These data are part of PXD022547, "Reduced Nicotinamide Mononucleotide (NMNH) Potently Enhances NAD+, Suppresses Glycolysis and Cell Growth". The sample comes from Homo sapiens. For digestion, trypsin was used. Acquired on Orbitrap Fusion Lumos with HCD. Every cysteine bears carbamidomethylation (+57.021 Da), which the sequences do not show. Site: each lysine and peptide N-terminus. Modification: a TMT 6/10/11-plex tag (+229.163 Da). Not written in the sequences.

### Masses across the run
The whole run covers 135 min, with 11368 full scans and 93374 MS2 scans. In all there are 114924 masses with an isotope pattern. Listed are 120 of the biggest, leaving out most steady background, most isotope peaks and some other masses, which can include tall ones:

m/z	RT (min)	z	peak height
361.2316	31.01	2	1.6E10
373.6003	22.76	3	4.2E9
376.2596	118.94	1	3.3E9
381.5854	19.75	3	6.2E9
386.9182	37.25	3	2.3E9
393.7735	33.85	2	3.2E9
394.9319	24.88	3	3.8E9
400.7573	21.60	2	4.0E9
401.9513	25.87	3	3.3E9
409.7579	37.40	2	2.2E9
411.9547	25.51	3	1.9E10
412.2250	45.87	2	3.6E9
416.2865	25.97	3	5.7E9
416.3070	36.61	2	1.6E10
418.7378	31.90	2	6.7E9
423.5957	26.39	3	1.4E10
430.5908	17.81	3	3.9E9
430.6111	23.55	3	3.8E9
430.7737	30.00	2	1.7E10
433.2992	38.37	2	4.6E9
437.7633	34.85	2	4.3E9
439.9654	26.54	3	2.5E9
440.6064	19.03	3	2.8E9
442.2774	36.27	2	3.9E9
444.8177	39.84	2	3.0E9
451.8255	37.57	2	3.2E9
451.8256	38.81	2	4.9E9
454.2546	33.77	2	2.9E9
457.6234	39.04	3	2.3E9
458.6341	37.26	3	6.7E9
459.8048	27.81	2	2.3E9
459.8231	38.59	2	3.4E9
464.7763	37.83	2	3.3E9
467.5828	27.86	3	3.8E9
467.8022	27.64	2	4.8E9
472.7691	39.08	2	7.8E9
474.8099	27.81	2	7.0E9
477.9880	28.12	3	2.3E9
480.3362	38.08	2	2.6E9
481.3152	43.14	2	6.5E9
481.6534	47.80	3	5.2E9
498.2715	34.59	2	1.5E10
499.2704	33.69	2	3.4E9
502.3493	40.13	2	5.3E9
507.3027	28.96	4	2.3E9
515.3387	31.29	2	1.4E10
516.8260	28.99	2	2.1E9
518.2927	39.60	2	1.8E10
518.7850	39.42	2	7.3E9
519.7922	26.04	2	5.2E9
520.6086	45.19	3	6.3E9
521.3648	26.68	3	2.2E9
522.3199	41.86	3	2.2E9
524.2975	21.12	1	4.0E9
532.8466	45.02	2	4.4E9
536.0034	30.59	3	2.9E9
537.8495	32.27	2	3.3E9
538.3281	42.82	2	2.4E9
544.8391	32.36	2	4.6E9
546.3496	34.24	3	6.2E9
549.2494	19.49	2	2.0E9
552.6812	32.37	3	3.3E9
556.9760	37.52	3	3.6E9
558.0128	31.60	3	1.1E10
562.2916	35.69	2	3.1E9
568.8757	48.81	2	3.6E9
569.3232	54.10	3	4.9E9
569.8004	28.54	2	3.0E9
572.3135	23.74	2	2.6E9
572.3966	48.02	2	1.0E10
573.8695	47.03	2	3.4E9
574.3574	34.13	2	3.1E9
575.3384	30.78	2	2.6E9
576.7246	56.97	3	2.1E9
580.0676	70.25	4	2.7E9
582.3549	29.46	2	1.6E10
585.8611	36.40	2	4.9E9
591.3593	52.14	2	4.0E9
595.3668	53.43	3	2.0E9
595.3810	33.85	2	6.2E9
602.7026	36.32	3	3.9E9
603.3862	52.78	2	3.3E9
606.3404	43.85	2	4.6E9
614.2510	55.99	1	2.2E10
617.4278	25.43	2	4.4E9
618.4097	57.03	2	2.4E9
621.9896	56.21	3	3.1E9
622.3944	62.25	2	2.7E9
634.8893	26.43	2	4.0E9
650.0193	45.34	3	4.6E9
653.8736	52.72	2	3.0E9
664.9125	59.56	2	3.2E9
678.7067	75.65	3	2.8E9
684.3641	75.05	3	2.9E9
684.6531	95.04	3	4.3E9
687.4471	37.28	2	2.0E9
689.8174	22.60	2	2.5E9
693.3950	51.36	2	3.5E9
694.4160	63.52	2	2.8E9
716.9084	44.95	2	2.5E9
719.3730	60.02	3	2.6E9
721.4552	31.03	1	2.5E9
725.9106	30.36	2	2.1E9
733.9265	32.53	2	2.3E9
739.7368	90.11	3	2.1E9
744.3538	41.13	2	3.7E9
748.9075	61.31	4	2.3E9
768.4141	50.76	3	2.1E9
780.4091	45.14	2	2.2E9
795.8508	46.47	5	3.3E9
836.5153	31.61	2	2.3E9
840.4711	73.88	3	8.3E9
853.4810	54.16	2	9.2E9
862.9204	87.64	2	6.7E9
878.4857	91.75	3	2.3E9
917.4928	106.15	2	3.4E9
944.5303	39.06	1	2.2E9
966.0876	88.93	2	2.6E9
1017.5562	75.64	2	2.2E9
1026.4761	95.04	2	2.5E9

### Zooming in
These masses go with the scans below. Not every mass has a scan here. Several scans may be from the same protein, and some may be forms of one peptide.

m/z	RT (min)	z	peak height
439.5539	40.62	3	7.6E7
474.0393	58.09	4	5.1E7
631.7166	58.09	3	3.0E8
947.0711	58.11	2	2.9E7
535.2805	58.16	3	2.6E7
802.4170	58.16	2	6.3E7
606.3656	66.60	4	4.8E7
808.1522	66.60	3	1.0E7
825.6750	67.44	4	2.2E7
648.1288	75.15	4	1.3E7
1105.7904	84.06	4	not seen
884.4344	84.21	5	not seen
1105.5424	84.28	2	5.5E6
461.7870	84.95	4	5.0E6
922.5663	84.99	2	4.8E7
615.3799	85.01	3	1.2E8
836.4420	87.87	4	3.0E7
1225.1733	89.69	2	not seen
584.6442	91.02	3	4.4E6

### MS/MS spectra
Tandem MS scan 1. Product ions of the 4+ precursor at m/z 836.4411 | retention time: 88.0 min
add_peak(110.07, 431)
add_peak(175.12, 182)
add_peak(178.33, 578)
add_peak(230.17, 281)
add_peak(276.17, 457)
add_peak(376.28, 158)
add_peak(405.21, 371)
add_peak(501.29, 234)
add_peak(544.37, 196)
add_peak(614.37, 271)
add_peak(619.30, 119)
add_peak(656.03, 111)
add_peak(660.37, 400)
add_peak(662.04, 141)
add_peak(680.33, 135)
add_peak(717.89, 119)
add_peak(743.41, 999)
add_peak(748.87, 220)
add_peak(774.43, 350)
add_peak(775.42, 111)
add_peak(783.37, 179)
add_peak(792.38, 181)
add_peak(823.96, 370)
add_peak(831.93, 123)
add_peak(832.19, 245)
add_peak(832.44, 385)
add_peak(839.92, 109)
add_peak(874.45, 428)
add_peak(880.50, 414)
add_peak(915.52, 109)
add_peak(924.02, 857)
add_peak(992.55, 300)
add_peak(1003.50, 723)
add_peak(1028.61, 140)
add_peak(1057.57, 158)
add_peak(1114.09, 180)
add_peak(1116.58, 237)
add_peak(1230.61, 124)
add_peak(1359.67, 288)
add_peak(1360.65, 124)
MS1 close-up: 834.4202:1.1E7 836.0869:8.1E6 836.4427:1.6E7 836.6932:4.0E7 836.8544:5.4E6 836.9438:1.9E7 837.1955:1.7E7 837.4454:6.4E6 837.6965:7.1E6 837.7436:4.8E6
Top candidate: AAELEMELNEHSLVIDTLKEVDETR
Reliability: 0.99
Source protein: Prefoldin subunit 2 (PFDN2, Q9UHV9)
Fragment assignments: b5 at 743.41, y14++ at 924.02, b7 at 1003.50, y2 at 276.17, immonium H at 110.07, b6 at 874.45, y13++ at 880.50, y9++ at 660.37, p-NH3++++ 13C at 832.44, y3 at 405.21, y12++ at 823.96, y11++ at 774.43, y15++ at 992.55, b10 at 1359.67, intact tag at 230.17, b4 at 614.37, p-NH3++++ at 832.19, b8 at 1116.58, b3 at 501.29, b11++ at 748.87, y1 at 175.12, b12++ at 792.38, y17++ at 1114.09, b12-H2O++ at 783.37, y15+++ at 662.04, b9 at 1230.61, p-H2O++++ at 831.93, y5 at 619.30, y10++ at 717.89, b13-H2O++ at 839.92

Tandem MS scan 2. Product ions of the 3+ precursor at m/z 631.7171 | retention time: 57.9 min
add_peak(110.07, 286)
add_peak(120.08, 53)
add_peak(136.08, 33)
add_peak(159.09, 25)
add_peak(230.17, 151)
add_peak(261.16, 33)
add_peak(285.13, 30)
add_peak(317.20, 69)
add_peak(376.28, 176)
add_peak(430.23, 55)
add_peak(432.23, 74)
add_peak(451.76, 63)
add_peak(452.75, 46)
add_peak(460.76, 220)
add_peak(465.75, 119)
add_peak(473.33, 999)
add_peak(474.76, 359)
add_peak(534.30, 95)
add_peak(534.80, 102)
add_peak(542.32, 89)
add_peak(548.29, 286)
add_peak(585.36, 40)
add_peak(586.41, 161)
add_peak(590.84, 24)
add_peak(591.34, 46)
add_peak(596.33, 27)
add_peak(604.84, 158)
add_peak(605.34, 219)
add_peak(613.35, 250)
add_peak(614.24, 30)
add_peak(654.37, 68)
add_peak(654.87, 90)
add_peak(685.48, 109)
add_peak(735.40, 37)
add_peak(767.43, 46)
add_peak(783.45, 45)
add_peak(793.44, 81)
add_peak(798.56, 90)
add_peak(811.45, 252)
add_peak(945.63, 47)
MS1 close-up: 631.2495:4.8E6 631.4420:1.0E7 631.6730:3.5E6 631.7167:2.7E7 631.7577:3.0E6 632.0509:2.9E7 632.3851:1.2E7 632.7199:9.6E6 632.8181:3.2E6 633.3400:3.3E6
Top candidate: SPQAPTHFLVIPK
Reliability: 0.99
Source protein: Adenosine 5'-monophosphoramidase HINT1 (HINT1, P49773)
Fragment assignments: y2 at 473.33, b7++ at 474.76, immonium H at 110.07, b8++ at 548.29, b6 at 811.45, b4 at 613.35, b9++ 13C at 605.34, y1 at 376.28, y3 at 586.41, b9++ at 604.84, intact tag at 230.17, b7-H2O++ at 465.75, y4 at 685.48, b10++ 13C at 654.87, y5 at 798.56, b3 at 542.32, b6-H2O at 793.44, b1 at 317.20, b10++ at 654.37, immonium F at 120.08, y6 at 945.63, a6 at 783.45, a4 at 585.36, int. FL at 261.16, int. HF at 285.13, b4-NH3 at 596.33

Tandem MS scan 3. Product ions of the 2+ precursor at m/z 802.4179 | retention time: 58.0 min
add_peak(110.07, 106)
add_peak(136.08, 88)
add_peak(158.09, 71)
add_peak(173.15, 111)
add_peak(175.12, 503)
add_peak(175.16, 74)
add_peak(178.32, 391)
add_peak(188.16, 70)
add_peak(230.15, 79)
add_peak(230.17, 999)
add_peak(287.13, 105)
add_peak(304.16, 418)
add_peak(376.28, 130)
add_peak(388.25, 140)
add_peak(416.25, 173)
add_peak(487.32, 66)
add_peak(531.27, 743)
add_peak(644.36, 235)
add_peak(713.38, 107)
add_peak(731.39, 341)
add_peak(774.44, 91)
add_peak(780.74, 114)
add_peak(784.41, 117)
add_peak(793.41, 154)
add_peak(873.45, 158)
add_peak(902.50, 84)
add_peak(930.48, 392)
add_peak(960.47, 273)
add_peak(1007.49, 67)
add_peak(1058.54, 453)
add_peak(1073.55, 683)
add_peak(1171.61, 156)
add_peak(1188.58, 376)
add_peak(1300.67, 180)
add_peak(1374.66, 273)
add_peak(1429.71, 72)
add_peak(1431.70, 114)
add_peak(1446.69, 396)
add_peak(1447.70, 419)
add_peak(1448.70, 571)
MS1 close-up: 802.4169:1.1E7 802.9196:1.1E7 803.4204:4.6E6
Top candidate: WDLSAQQIEER
Reliability: 0.99
Source protein: Thimet oligopeptidase (THOP1, P52888)
Fragment assignments: intact tag at 230.17, b2 at 531.27, y9 at 1073.55, y1 at 175.12, b7 at 1058.54, y2 at 304.16, b6 at 930.48, y10 at 1188.58, b4 at 731.39, y8 at 960.47, b3 at 644.36, b9 at 1300.67, b1 at 416.25, p-H2O++ at 793.41, a1 at 388.25, b5-H2O at 784.41, b4-H2O at 713.38, y2-NH3 at 287.13, b10 at 1429.71, y1-NH3 at 158.09

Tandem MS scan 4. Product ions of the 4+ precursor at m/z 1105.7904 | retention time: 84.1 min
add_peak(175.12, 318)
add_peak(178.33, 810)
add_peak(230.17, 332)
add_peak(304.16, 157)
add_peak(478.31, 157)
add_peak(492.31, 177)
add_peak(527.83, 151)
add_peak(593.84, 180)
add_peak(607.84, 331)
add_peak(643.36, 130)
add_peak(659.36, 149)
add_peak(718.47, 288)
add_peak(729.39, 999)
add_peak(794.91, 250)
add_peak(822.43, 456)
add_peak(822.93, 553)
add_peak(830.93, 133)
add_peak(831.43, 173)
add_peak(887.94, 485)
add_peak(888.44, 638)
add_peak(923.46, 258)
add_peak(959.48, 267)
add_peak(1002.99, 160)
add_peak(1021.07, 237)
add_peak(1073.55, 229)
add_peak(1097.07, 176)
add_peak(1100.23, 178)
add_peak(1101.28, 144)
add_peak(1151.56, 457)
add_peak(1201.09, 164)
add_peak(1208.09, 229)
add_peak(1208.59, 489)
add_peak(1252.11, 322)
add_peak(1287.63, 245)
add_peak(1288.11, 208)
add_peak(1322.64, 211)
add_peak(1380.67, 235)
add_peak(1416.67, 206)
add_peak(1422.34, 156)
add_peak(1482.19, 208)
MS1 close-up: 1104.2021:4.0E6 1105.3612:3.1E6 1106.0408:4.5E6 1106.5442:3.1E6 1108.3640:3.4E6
Top candidate: MKPPAACAGDMADAASPCSVVNDLRWDLSAQQIEER picked at isotope +2
Reliability: 0.90
Source protein: Thimet oligopeptidase (THOP1, P52888)
Fragment assignments: b10++ at 729.39, b13++ 13C at 888.44, y13++ 13C at 822.93, y20++ 13C at 1208.59, b13++ at 887.94, y13++ at 822.43, intact tag at 230.17, b7++ at 607.84, y1 at 175.12, b2 at 718.47, b14++ at 923.46, b11++ at 794.91, y9 at 1073.55, y20++ at 1208.09, y23++ at 1322.64, b5++ at 492.31, y2 at 304.16, b6++ at 527.83, b8++ at 643.36

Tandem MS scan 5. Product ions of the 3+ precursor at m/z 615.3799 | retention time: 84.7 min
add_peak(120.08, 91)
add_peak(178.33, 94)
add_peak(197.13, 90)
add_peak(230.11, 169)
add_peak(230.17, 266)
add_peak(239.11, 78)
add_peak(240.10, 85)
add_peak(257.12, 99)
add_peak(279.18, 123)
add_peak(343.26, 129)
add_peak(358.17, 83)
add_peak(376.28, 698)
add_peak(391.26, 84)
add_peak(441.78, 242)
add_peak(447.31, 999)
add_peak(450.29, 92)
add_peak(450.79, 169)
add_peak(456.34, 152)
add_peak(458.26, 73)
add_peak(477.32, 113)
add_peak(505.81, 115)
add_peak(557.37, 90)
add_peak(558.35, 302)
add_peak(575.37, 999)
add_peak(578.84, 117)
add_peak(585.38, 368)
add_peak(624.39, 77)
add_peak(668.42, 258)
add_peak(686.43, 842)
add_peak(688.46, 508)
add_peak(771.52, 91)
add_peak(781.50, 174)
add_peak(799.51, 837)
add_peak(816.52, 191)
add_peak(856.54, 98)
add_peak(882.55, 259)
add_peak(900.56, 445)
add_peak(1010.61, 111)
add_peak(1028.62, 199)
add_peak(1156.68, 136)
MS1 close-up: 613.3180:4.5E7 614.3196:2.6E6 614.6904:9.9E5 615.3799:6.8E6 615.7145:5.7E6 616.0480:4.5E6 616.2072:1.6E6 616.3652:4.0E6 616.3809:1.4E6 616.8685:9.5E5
Top candidate: IIETLTQQLQAK
Reliability: 0.99
Source protein: Prefoldin subunit 2 (PFDN2, Q9UHV9)
Fragment assignments: y2 at 447.31, y3 at 575.37, b4 at 686.43, b5 at 799.51, y1 at 376.28, y4 at 688.46, b6 at 900.56, b3 at 585.38, y3-NH3 at 558.35, intact tag at 230.17, b6-H2O at 882.55, b4-H2O at 668.42, b7 at 1028.62, y5 at 816.52, b5-H2O at 781.50, int. TQ at 230.11, b2 at 456.34, b8 at 1156.68, b1 at 343.26, b7-H2O at 1010.61, int. QQ at 257.12, a5 at 771.52, int. TQQ at 358.17

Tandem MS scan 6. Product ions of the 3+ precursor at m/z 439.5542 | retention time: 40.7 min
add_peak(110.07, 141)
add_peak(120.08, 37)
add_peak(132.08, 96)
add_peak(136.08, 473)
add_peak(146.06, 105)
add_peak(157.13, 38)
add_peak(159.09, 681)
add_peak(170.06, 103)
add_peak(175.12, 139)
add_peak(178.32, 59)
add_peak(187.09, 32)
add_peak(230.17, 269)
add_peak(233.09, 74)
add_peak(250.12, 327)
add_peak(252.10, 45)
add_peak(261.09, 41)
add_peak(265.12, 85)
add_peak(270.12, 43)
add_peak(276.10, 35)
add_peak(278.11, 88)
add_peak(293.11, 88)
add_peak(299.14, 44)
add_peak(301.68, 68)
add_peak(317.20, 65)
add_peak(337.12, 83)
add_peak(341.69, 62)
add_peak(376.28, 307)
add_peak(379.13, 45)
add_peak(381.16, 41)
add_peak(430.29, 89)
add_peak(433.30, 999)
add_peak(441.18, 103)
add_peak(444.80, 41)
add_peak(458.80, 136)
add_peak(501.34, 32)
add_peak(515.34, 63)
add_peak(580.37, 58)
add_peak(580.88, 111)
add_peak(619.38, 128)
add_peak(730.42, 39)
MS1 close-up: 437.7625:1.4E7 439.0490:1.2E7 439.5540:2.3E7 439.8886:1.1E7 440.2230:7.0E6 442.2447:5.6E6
Top candidate: unidentified

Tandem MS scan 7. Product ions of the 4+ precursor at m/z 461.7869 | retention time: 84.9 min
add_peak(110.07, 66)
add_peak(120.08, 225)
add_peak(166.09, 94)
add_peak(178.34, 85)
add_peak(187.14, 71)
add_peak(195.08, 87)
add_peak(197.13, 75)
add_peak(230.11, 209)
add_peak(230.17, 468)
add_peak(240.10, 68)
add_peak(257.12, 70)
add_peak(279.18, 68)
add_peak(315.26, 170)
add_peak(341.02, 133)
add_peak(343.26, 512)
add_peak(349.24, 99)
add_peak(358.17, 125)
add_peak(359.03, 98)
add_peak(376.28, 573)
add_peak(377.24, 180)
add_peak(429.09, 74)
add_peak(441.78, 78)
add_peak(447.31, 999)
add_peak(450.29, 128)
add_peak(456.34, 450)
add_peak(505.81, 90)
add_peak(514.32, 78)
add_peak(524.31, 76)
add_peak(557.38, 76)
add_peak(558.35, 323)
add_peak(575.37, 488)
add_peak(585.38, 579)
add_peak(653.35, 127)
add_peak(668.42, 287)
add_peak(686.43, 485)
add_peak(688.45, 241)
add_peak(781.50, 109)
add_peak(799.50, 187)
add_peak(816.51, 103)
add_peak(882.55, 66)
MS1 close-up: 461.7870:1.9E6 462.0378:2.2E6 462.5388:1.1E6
Same neutral mass as scan 5, at another charge and at about the same time. The peaks in common include scan 5's b2, b3, b4, y1, y2, y3, y4 and y5.
Top candidate: IIETLTQQLQAK
Reliability: 0.99
Source protein: Prefoldin subunit 2 (PFDN2, Q9UHV9)
Fragment assignments: y2 at 447.31, b3 at 585.38, y1 at 376.28, b1 at 343.26, y3 at 575.37, b4 at 686.43, intact tag at 230.17, b2 at 456.34, y3-NH3 at 558.35, b4-H2O at 668.42, y4 at 688.45, int. TQ at 230.11, a1 at 315.26, int. TQQ at 358.17, b5-H2O at 781.50, y5 at 816.51, int. QQ at 257.12, b6-H2O at 882.55

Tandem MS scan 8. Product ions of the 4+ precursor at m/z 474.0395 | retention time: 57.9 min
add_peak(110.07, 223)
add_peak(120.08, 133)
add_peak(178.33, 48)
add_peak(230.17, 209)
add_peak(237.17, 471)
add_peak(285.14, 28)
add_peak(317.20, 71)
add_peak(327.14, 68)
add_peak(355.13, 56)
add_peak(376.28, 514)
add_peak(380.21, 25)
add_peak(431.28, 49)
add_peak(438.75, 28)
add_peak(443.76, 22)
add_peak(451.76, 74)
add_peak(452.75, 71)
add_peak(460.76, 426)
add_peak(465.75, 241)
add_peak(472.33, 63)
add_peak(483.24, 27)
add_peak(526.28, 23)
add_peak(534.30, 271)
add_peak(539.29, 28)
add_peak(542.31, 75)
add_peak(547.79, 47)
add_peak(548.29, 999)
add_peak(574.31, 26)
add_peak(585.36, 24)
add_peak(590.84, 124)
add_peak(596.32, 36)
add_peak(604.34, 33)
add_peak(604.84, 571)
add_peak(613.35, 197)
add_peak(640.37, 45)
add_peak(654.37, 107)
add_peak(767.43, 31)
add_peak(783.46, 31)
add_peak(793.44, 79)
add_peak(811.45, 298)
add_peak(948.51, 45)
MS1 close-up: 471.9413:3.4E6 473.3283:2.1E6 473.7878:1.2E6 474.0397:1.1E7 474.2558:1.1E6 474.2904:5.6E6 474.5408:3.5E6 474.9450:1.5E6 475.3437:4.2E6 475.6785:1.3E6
The same neutral mass as scan 2, in a different charge state and at about the same time. The peaks in common include that scan's b1, b3, b4, b6, b8++, b9++, b10++ and y1.
Top candidate: SPQAPTHFLVIPK
Reliability: 0.99
Source protein: Adenosine 5'-monophosphoramidase HINT1 (HINT1, P49773)
Fragment assignments: b8++ at 548.29, b9++ at 604.84, y1 at 376.28, y2++ at 237.17, b6 at 811.45, b7-H2O++ at 465.75, immonium H at 110.07, intact tag at 230.17, b4 at 613.35, immonium F at 120.08, b10++ at 654.37, b6-H2O at 793.44, b3 at 542.31, b1 at 317.20, b7 at 948.51, b4-NH3 at 596.32, a6 at 783.46, b8-H2O++ at 539.29, int. HF at 285.14, int. PTHF at 483.24, a4 at 585.36

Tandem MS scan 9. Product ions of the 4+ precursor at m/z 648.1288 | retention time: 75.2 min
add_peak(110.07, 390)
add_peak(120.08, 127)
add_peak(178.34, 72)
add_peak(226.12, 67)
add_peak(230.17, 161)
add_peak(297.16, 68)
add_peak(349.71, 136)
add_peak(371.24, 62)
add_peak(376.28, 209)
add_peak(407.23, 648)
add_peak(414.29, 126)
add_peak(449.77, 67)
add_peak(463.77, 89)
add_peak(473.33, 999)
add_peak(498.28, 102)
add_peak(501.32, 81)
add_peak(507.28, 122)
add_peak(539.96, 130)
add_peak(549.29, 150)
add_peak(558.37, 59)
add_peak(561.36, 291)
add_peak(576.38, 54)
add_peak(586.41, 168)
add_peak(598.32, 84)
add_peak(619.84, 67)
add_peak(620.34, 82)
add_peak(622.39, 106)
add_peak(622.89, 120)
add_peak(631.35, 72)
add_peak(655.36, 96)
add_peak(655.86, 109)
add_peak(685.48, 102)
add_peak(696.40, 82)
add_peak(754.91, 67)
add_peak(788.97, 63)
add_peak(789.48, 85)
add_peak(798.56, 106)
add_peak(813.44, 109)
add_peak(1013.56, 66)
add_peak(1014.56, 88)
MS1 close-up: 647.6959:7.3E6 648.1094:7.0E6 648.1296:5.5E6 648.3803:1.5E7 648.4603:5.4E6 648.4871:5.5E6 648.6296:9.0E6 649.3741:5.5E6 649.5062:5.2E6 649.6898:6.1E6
Relative to scan 2, the neutral mass is about 696.36 Da heavier. The peaks in common include that scan's y1, y2, y3, y4 and y5. Shifted by that mass: scan 2's b1 to 1013.56 (b7 here).
Top candidate: LAFHDISPQAPTHFLVIPK
Reliability: 0.99
Source protein: Adenosine 5'-monophosphoramidase HINT1 (HINT1, P49773)
Fragment assignments: y2 at 473.33, b5++ at 407.23, immonium H at 110.07, b3 at 561.36, y1 at 376.28, y3 at 586.41, intact tag at 230.17, b4++ at 349.71, immonium F at 120.08, b2 at 414.29, b7++ at 507.28, b5 at 813.44, b10++ 13C at 655.86, y5 at 798.56, b7-H2O++ at 498.28, y4 at 685.48, b10++ at 655.36, b6++ at 463.77, y12++ 13C at 789.48, b9++ 13C at 620.34, int. PQA at 297.16, int. PQ at 226.12, b9++ at 619.84, b7 at 1013.56, y12++ at 788.97

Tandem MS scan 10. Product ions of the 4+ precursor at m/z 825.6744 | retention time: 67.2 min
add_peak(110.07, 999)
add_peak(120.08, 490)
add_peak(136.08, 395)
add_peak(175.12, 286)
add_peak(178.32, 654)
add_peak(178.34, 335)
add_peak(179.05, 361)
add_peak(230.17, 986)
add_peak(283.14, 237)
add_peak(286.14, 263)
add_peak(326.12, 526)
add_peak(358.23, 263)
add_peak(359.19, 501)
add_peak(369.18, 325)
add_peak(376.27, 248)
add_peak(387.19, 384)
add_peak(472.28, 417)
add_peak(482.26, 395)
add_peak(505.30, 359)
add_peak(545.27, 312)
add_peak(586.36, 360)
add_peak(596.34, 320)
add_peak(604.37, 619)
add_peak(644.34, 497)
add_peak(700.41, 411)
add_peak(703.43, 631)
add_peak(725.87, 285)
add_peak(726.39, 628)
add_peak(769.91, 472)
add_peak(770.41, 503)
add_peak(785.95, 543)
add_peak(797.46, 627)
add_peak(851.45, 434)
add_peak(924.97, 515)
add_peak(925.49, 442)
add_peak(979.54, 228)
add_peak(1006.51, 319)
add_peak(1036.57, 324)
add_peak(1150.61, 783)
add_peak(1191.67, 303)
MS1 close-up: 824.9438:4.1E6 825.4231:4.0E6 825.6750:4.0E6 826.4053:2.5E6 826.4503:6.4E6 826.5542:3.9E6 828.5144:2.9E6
Top candidate: QFVVFEGNHYFYSPYPTKTQTMR picked at isotope +1
Reliability: 0.99
Source protein: Dolichyl-diphosphooligosaccharide--protein glycosyltransferase subunit 1 (RPN1, P04843)
Fragment assignments: immonium H at 110.07, intact tag at 230.17, b8 at 1150.61, b4 at 703.43, y10++ at 726.39, b3 at 604.37, y13++ at 924.97, y11++ 13C at 770.41, b9++ at 644.34, immonium F at 120.08, y11++ at 769.91, y12++ at 851.45, immonium Y at 136.08, b3-H2O at 586.36, b2 at 505.30, b7 at 1036.57, y8++ at 596.34, y14++ at 1006.51, y8 at 1191.67, y1 at 175.12, b10++ at 725.87, b1 at 358.23, b6 at 979.54

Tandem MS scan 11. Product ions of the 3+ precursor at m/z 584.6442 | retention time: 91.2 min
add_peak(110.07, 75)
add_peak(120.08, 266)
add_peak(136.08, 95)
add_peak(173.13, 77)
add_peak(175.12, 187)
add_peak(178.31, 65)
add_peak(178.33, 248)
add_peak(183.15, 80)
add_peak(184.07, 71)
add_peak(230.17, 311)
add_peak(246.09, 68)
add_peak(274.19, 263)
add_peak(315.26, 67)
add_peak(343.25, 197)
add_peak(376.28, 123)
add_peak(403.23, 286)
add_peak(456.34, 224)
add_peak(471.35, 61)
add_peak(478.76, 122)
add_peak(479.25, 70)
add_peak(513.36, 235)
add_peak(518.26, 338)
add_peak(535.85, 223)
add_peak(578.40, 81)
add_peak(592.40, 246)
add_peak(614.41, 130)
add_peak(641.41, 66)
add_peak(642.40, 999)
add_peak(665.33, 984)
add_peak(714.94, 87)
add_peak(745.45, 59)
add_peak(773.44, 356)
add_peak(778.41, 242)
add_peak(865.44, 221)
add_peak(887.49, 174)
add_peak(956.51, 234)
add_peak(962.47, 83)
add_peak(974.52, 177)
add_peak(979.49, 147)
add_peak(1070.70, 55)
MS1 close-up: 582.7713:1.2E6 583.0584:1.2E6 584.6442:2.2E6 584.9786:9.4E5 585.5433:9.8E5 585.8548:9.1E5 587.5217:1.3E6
Top candidate: LIGEMNSLFDEVR
Reliability: 0.99
Source protein: Syntaxin-18 (STX18, Q9P2W9)
Fragment assignments: b4 at 642.40, y5 at 665.33, b5 at 773.44, y4 at 518.26, intact tag at 230.17, y3 at 403.23, immonium F at 120.08, y2 at 274.19, y6 at 778.41, b3 at 513.36, b7-H2O at 956.51, b2 at 456.34, y7 at 865.44, b1 at 343.25, y1 at 175.12, b7 at 974.52, b6 at 887.49, y8 at 979.49, a4 at 614.41, y8-NH3 at 962.47, int. MN at 246.09, a1 at 315.26, a5 at 745.45

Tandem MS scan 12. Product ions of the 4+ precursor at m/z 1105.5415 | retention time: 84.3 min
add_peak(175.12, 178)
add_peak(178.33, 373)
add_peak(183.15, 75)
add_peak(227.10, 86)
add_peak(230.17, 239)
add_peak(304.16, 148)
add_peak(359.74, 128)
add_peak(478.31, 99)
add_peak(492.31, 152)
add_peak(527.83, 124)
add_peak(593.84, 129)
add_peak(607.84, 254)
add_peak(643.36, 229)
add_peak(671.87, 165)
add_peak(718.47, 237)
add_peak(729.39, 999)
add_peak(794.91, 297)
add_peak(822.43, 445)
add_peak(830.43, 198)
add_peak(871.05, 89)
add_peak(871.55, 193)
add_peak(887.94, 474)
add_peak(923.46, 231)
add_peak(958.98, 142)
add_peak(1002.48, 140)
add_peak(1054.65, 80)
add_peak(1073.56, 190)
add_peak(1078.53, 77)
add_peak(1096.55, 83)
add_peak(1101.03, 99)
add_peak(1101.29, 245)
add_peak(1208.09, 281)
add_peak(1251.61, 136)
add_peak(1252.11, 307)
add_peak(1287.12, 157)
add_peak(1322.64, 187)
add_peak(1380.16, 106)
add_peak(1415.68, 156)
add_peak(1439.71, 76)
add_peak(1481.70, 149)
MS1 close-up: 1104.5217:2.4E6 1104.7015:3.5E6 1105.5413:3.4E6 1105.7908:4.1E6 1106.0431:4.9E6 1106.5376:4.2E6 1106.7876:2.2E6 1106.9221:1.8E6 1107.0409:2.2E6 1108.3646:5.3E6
Top candidate: MKPPAACAGDMADAASPCSVVNDLRWDLSAQQIEER picked at isotope +1
Reliability: 0.90
Source protein: Thimet oligopeptidase (THOP1, P52888)
Fragment assignments: b10++ at 729.39, b13++ at 887.94, y13++ at 822.43, y21++ 13C at 1252.11, b11++ at 794.91, y20++ at 1208.09, b7++ at 607.84, intact tag at 230.17, b2 at 718.47, b14++ at 923.46, b8++ at 643.36, b12++ at 830.43, y9 at 1073.56, y23++ at 1322.64, y1 at 175.12, b9++ at 671.87, y22++ at 1287.12, y25++ at 1415.68, b5++ at 492.31, y2 at 304.16, b15++ at 958.98, b16++ at 1002.48, y21++ at 1251.61, b2++ at 359.74, b6++ at 527.83, y24++ at 1380.16, p-NH3++++ at 1101.03, b6 at 1054.65

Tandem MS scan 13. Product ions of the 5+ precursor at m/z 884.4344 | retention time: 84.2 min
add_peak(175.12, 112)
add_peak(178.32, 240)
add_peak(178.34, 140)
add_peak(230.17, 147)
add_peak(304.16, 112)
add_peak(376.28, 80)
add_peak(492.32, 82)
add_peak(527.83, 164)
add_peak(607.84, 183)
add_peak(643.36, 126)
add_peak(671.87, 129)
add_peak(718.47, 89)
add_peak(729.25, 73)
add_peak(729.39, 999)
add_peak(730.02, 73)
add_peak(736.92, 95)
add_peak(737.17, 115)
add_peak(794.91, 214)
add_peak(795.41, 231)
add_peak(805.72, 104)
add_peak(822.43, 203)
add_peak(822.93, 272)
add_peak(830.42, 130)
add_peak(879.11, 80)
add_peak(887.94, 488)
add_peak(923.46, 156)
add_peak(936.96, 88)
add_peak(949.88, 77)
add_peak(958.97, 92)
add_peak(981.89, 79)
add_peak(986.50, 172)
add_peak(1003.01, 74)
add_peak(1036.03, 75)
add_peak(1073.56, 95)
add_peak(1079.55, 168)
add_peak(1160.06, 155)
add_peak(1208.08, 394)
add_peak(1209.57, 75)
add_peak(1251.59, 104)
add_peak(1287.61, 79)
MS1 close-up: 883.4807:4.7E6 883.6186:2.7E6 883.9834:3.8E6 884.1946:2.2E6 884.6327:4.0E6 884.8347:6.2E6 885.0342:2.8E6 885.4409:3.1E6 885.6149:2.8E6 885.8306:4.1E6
Compared with scan 3, this peptide measures about 2814.31 Da heavier. Recurring here: scan 3's y1, y2 and y9.
Top candidate: MKPPAACAGDMADAASPCSVVNDLRWDLSAQQIEER
Reliability: 0.99
Source protein: Thimet oligopeptidase (THOP1, P52888)
Fragment assignments: b10++ at 729.39, b13++ at 887.94, y20++ at 1208.08, y13++ 13C at 822.93, b11++ 13C at 795.41, b11++ at 794.91, y13++ at 822.43, b7++ at 607.84, y16++ at 986.50, y18++ at 1079.55, b6++ at 527.83, b14++ at 923.46, intact tag at 230.17, b12++ at 830.42, b9++ at 671.87, b8++ at 643.36, y2 at 304.16, y1 at 175.12, y21++ at 1251.59, y20+++ at 805.72, y9 at 1073.56, b15++ at 958.97, b2 at 718.47, y15++ at 936.96, b5++ at 492.32, y17++ at 1036.03

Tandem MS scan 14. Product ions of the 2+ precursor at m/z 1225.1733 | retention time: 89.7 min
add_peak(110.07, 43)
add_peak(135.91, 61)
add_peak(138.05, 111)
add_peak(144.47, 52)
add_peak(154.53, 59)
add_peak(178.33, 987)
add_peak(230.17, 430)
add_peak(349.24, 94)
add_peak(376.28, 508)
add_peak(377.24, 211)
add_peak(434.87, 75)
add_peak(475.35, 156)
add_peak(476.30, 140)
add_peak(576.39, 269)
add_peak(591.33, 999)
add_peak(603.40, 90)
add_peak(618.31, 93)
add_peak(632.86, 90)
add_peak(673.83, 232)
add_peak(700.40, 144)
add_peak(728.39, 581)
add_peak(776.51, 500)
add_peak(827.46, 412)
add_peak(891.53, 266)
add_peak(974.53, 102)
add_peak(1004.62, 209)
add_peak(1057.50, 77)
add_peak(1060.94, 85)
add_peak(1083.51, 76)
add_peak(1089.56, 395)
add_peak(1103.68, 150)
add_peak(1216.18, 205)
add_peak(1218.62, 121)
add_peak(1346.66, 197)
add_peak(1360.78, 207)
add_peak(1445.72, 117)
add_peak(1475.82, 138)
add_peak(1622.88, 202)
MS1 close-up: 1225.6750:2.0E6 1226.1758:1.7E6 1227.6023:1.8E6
Top candidate: FVDHVFDEQVIDSLTVK
Reliability: 0.99
Source protein: Dolichyl-diphosphooligosaccharide--protein glycosyltransferase subunit 1 (RPN1, P04843)
Fragment assignments: b3 at 591.33, b4 at 728.39, y1 at 376.28, y5 at 776.51, intact tag at 230.17, b5 at 827.46, b7 at 1089.56, y3 at 576.39, y6 at 891.53, b9++ at 673.83, b1 at 377.24, y7 at 1004.62, y10 at 1360.78, p-H2O++ at 1216.18, y12 at 1622.88, b9 at 1346.66, y2 at 475.35, y8 at 1103.68, a4 at 700.40, b2 at 476.30, y11 at 1475.82, b10 at 1445.72, b6 at 974.53, a1 at 349.24, immonium H at 110.07

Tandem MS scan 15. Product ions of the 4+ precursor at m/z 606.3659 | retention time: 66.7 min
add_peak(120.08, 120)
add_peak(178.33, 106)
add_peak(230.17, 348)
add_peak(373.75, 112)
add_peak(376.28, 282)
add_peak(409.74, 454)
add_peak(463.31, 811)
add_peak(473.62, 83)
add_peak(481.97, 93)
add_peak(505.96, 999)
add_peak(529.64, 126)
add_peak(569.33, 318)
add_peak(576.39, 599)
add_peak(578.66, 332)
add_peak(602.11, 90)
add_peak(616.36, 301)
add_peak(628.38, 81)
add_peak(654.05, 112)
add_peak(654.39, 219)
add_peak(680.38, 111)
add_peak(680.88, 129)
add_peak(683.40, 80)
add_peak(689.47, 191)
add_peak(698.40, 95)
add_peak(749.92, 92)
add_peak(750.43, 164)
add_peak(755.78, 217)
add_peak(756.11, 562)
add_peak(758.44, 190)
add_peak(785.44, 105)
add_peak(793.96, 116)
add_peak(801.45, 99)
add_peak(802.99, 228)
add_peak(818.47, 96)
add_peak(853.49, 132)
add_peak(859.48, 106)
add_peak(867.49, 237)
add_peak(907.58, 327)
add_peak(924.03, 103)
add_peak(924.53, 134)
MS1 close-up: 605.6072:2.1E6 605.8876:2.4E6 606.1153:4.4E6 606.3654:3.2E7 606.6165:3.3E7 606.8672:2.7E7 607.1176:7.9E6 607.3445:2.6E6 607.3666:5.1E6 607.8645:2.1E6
Top candidate: FLGRDPKQDAFLLSK
Reliability: 0.99
Source protein: Thimet oligopeptidase (THOP1, P52888)
Fragment assignments: b9+++ at 505.96, y2 at 463.31, y3 at 576.39, b5++ at 409.74, intact tag at 230.17, b11+++ at 578.66, y6 at 907.58, b12+++ at 616.36, y1 at 376.28, b11++ at 867.49, y10++ at 802.99, b13+++ 13C at 654.39, y4 at 689.47, b9++ at 758.44, b12++ 13C at 924.53, b10+++ at 529.64, immonium F at 120.08, b10++ at 793.96, b13+++ at 654.05, b10-NH3++ at 785.44, b12++ at 924.03, b5-NH3 at 801.45, b5 at 818.47, int. DPKQ at 698.40, b9-NH3++ at 749.92, p-NH3++++ at 602.11, b7-NH3++ at 628.38

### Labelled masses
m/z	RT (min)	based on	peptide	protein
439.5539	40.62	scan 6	no label	-
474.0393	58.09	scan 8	SPQAPTHFLVIPK	HINT1
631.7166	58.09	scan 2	SPQAPTHFLVIPK	HINT1
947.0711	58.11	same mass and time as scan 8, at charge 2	SPQAPTHFLVIPK	HINT1
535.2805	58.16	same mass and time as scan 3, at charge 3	WDLSAQQIEER	THOP1
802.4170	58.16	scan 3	WDLSAQQIEER	THOP1
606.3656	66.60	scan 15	FLGRDPKQDAFLLSK	THOP1
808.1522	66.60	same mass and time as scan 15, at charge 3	FLGRDPKQDAFLLSK	THOP1
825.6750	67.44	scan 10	QFVVFEGNHYFYSPYPTKTQTMR picked at isotope +1	RPN1
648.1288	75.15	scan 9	LAFHDISPQAPTHFLVIPK	HINT1
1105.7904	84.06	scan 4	MKPPAACAGDMADAASPCSVVNDLRWDLSAQQIEER picked at isotope +2	THOP1
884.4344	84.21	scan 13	MKPPAACAGDMADAASPCSVVNDLRWDLSAQQIEER	THOP1
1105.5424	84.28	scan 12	MKPPAACAGDMADAASPCSVVNDLRWDLSAQQIEER picked at isotope +1	THOP1
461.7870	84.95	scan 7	IIETLTQQLQAK	PFDN2
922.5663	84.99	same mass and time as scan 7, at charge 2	IIETLTQQLQAK	PFDN2
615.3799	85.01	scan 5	IIETLTQQLQAK	PFDN2
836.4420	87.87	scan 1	AAELEMELNEHSLVIDTLKEVDETR	PFDN2
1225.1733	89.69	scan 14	FVDHVFDEQVIDSLTVK	RPN1
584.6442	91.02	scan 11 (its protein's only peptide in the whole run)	LIGEMNSLFDEVR	STX18 (rests on one peptide)

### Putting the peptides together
- Scans 1, 5 and 7: 2 peptides of Prefoldin subunit 2 (PFDN2, Q9UHV9). These scans cover residues 44-68 and 100-111 of its 154 residues.
- Scans 2, 8 and 9: 2 peptides of Adenosine 5'-monophosphoramidase HINT1 (HINT1, P49773). These scans cover residues 39-57 of its 126 residues.
- Scans 3, 4, 12, 13 and 15: 3 peptides of Thimet oligopeptidase (THOP1, P52888). These scans cover residues 1-36 and 661-675 of its 689 residues.
- Scans 10 and 14: 2 peptides of Dolichyl-diphosphooligosaccharide--protein glycosyltransferase subunit 1 (RPN1, P04843). These scans cover residues 152-174 and 355-371 of its 607 residues.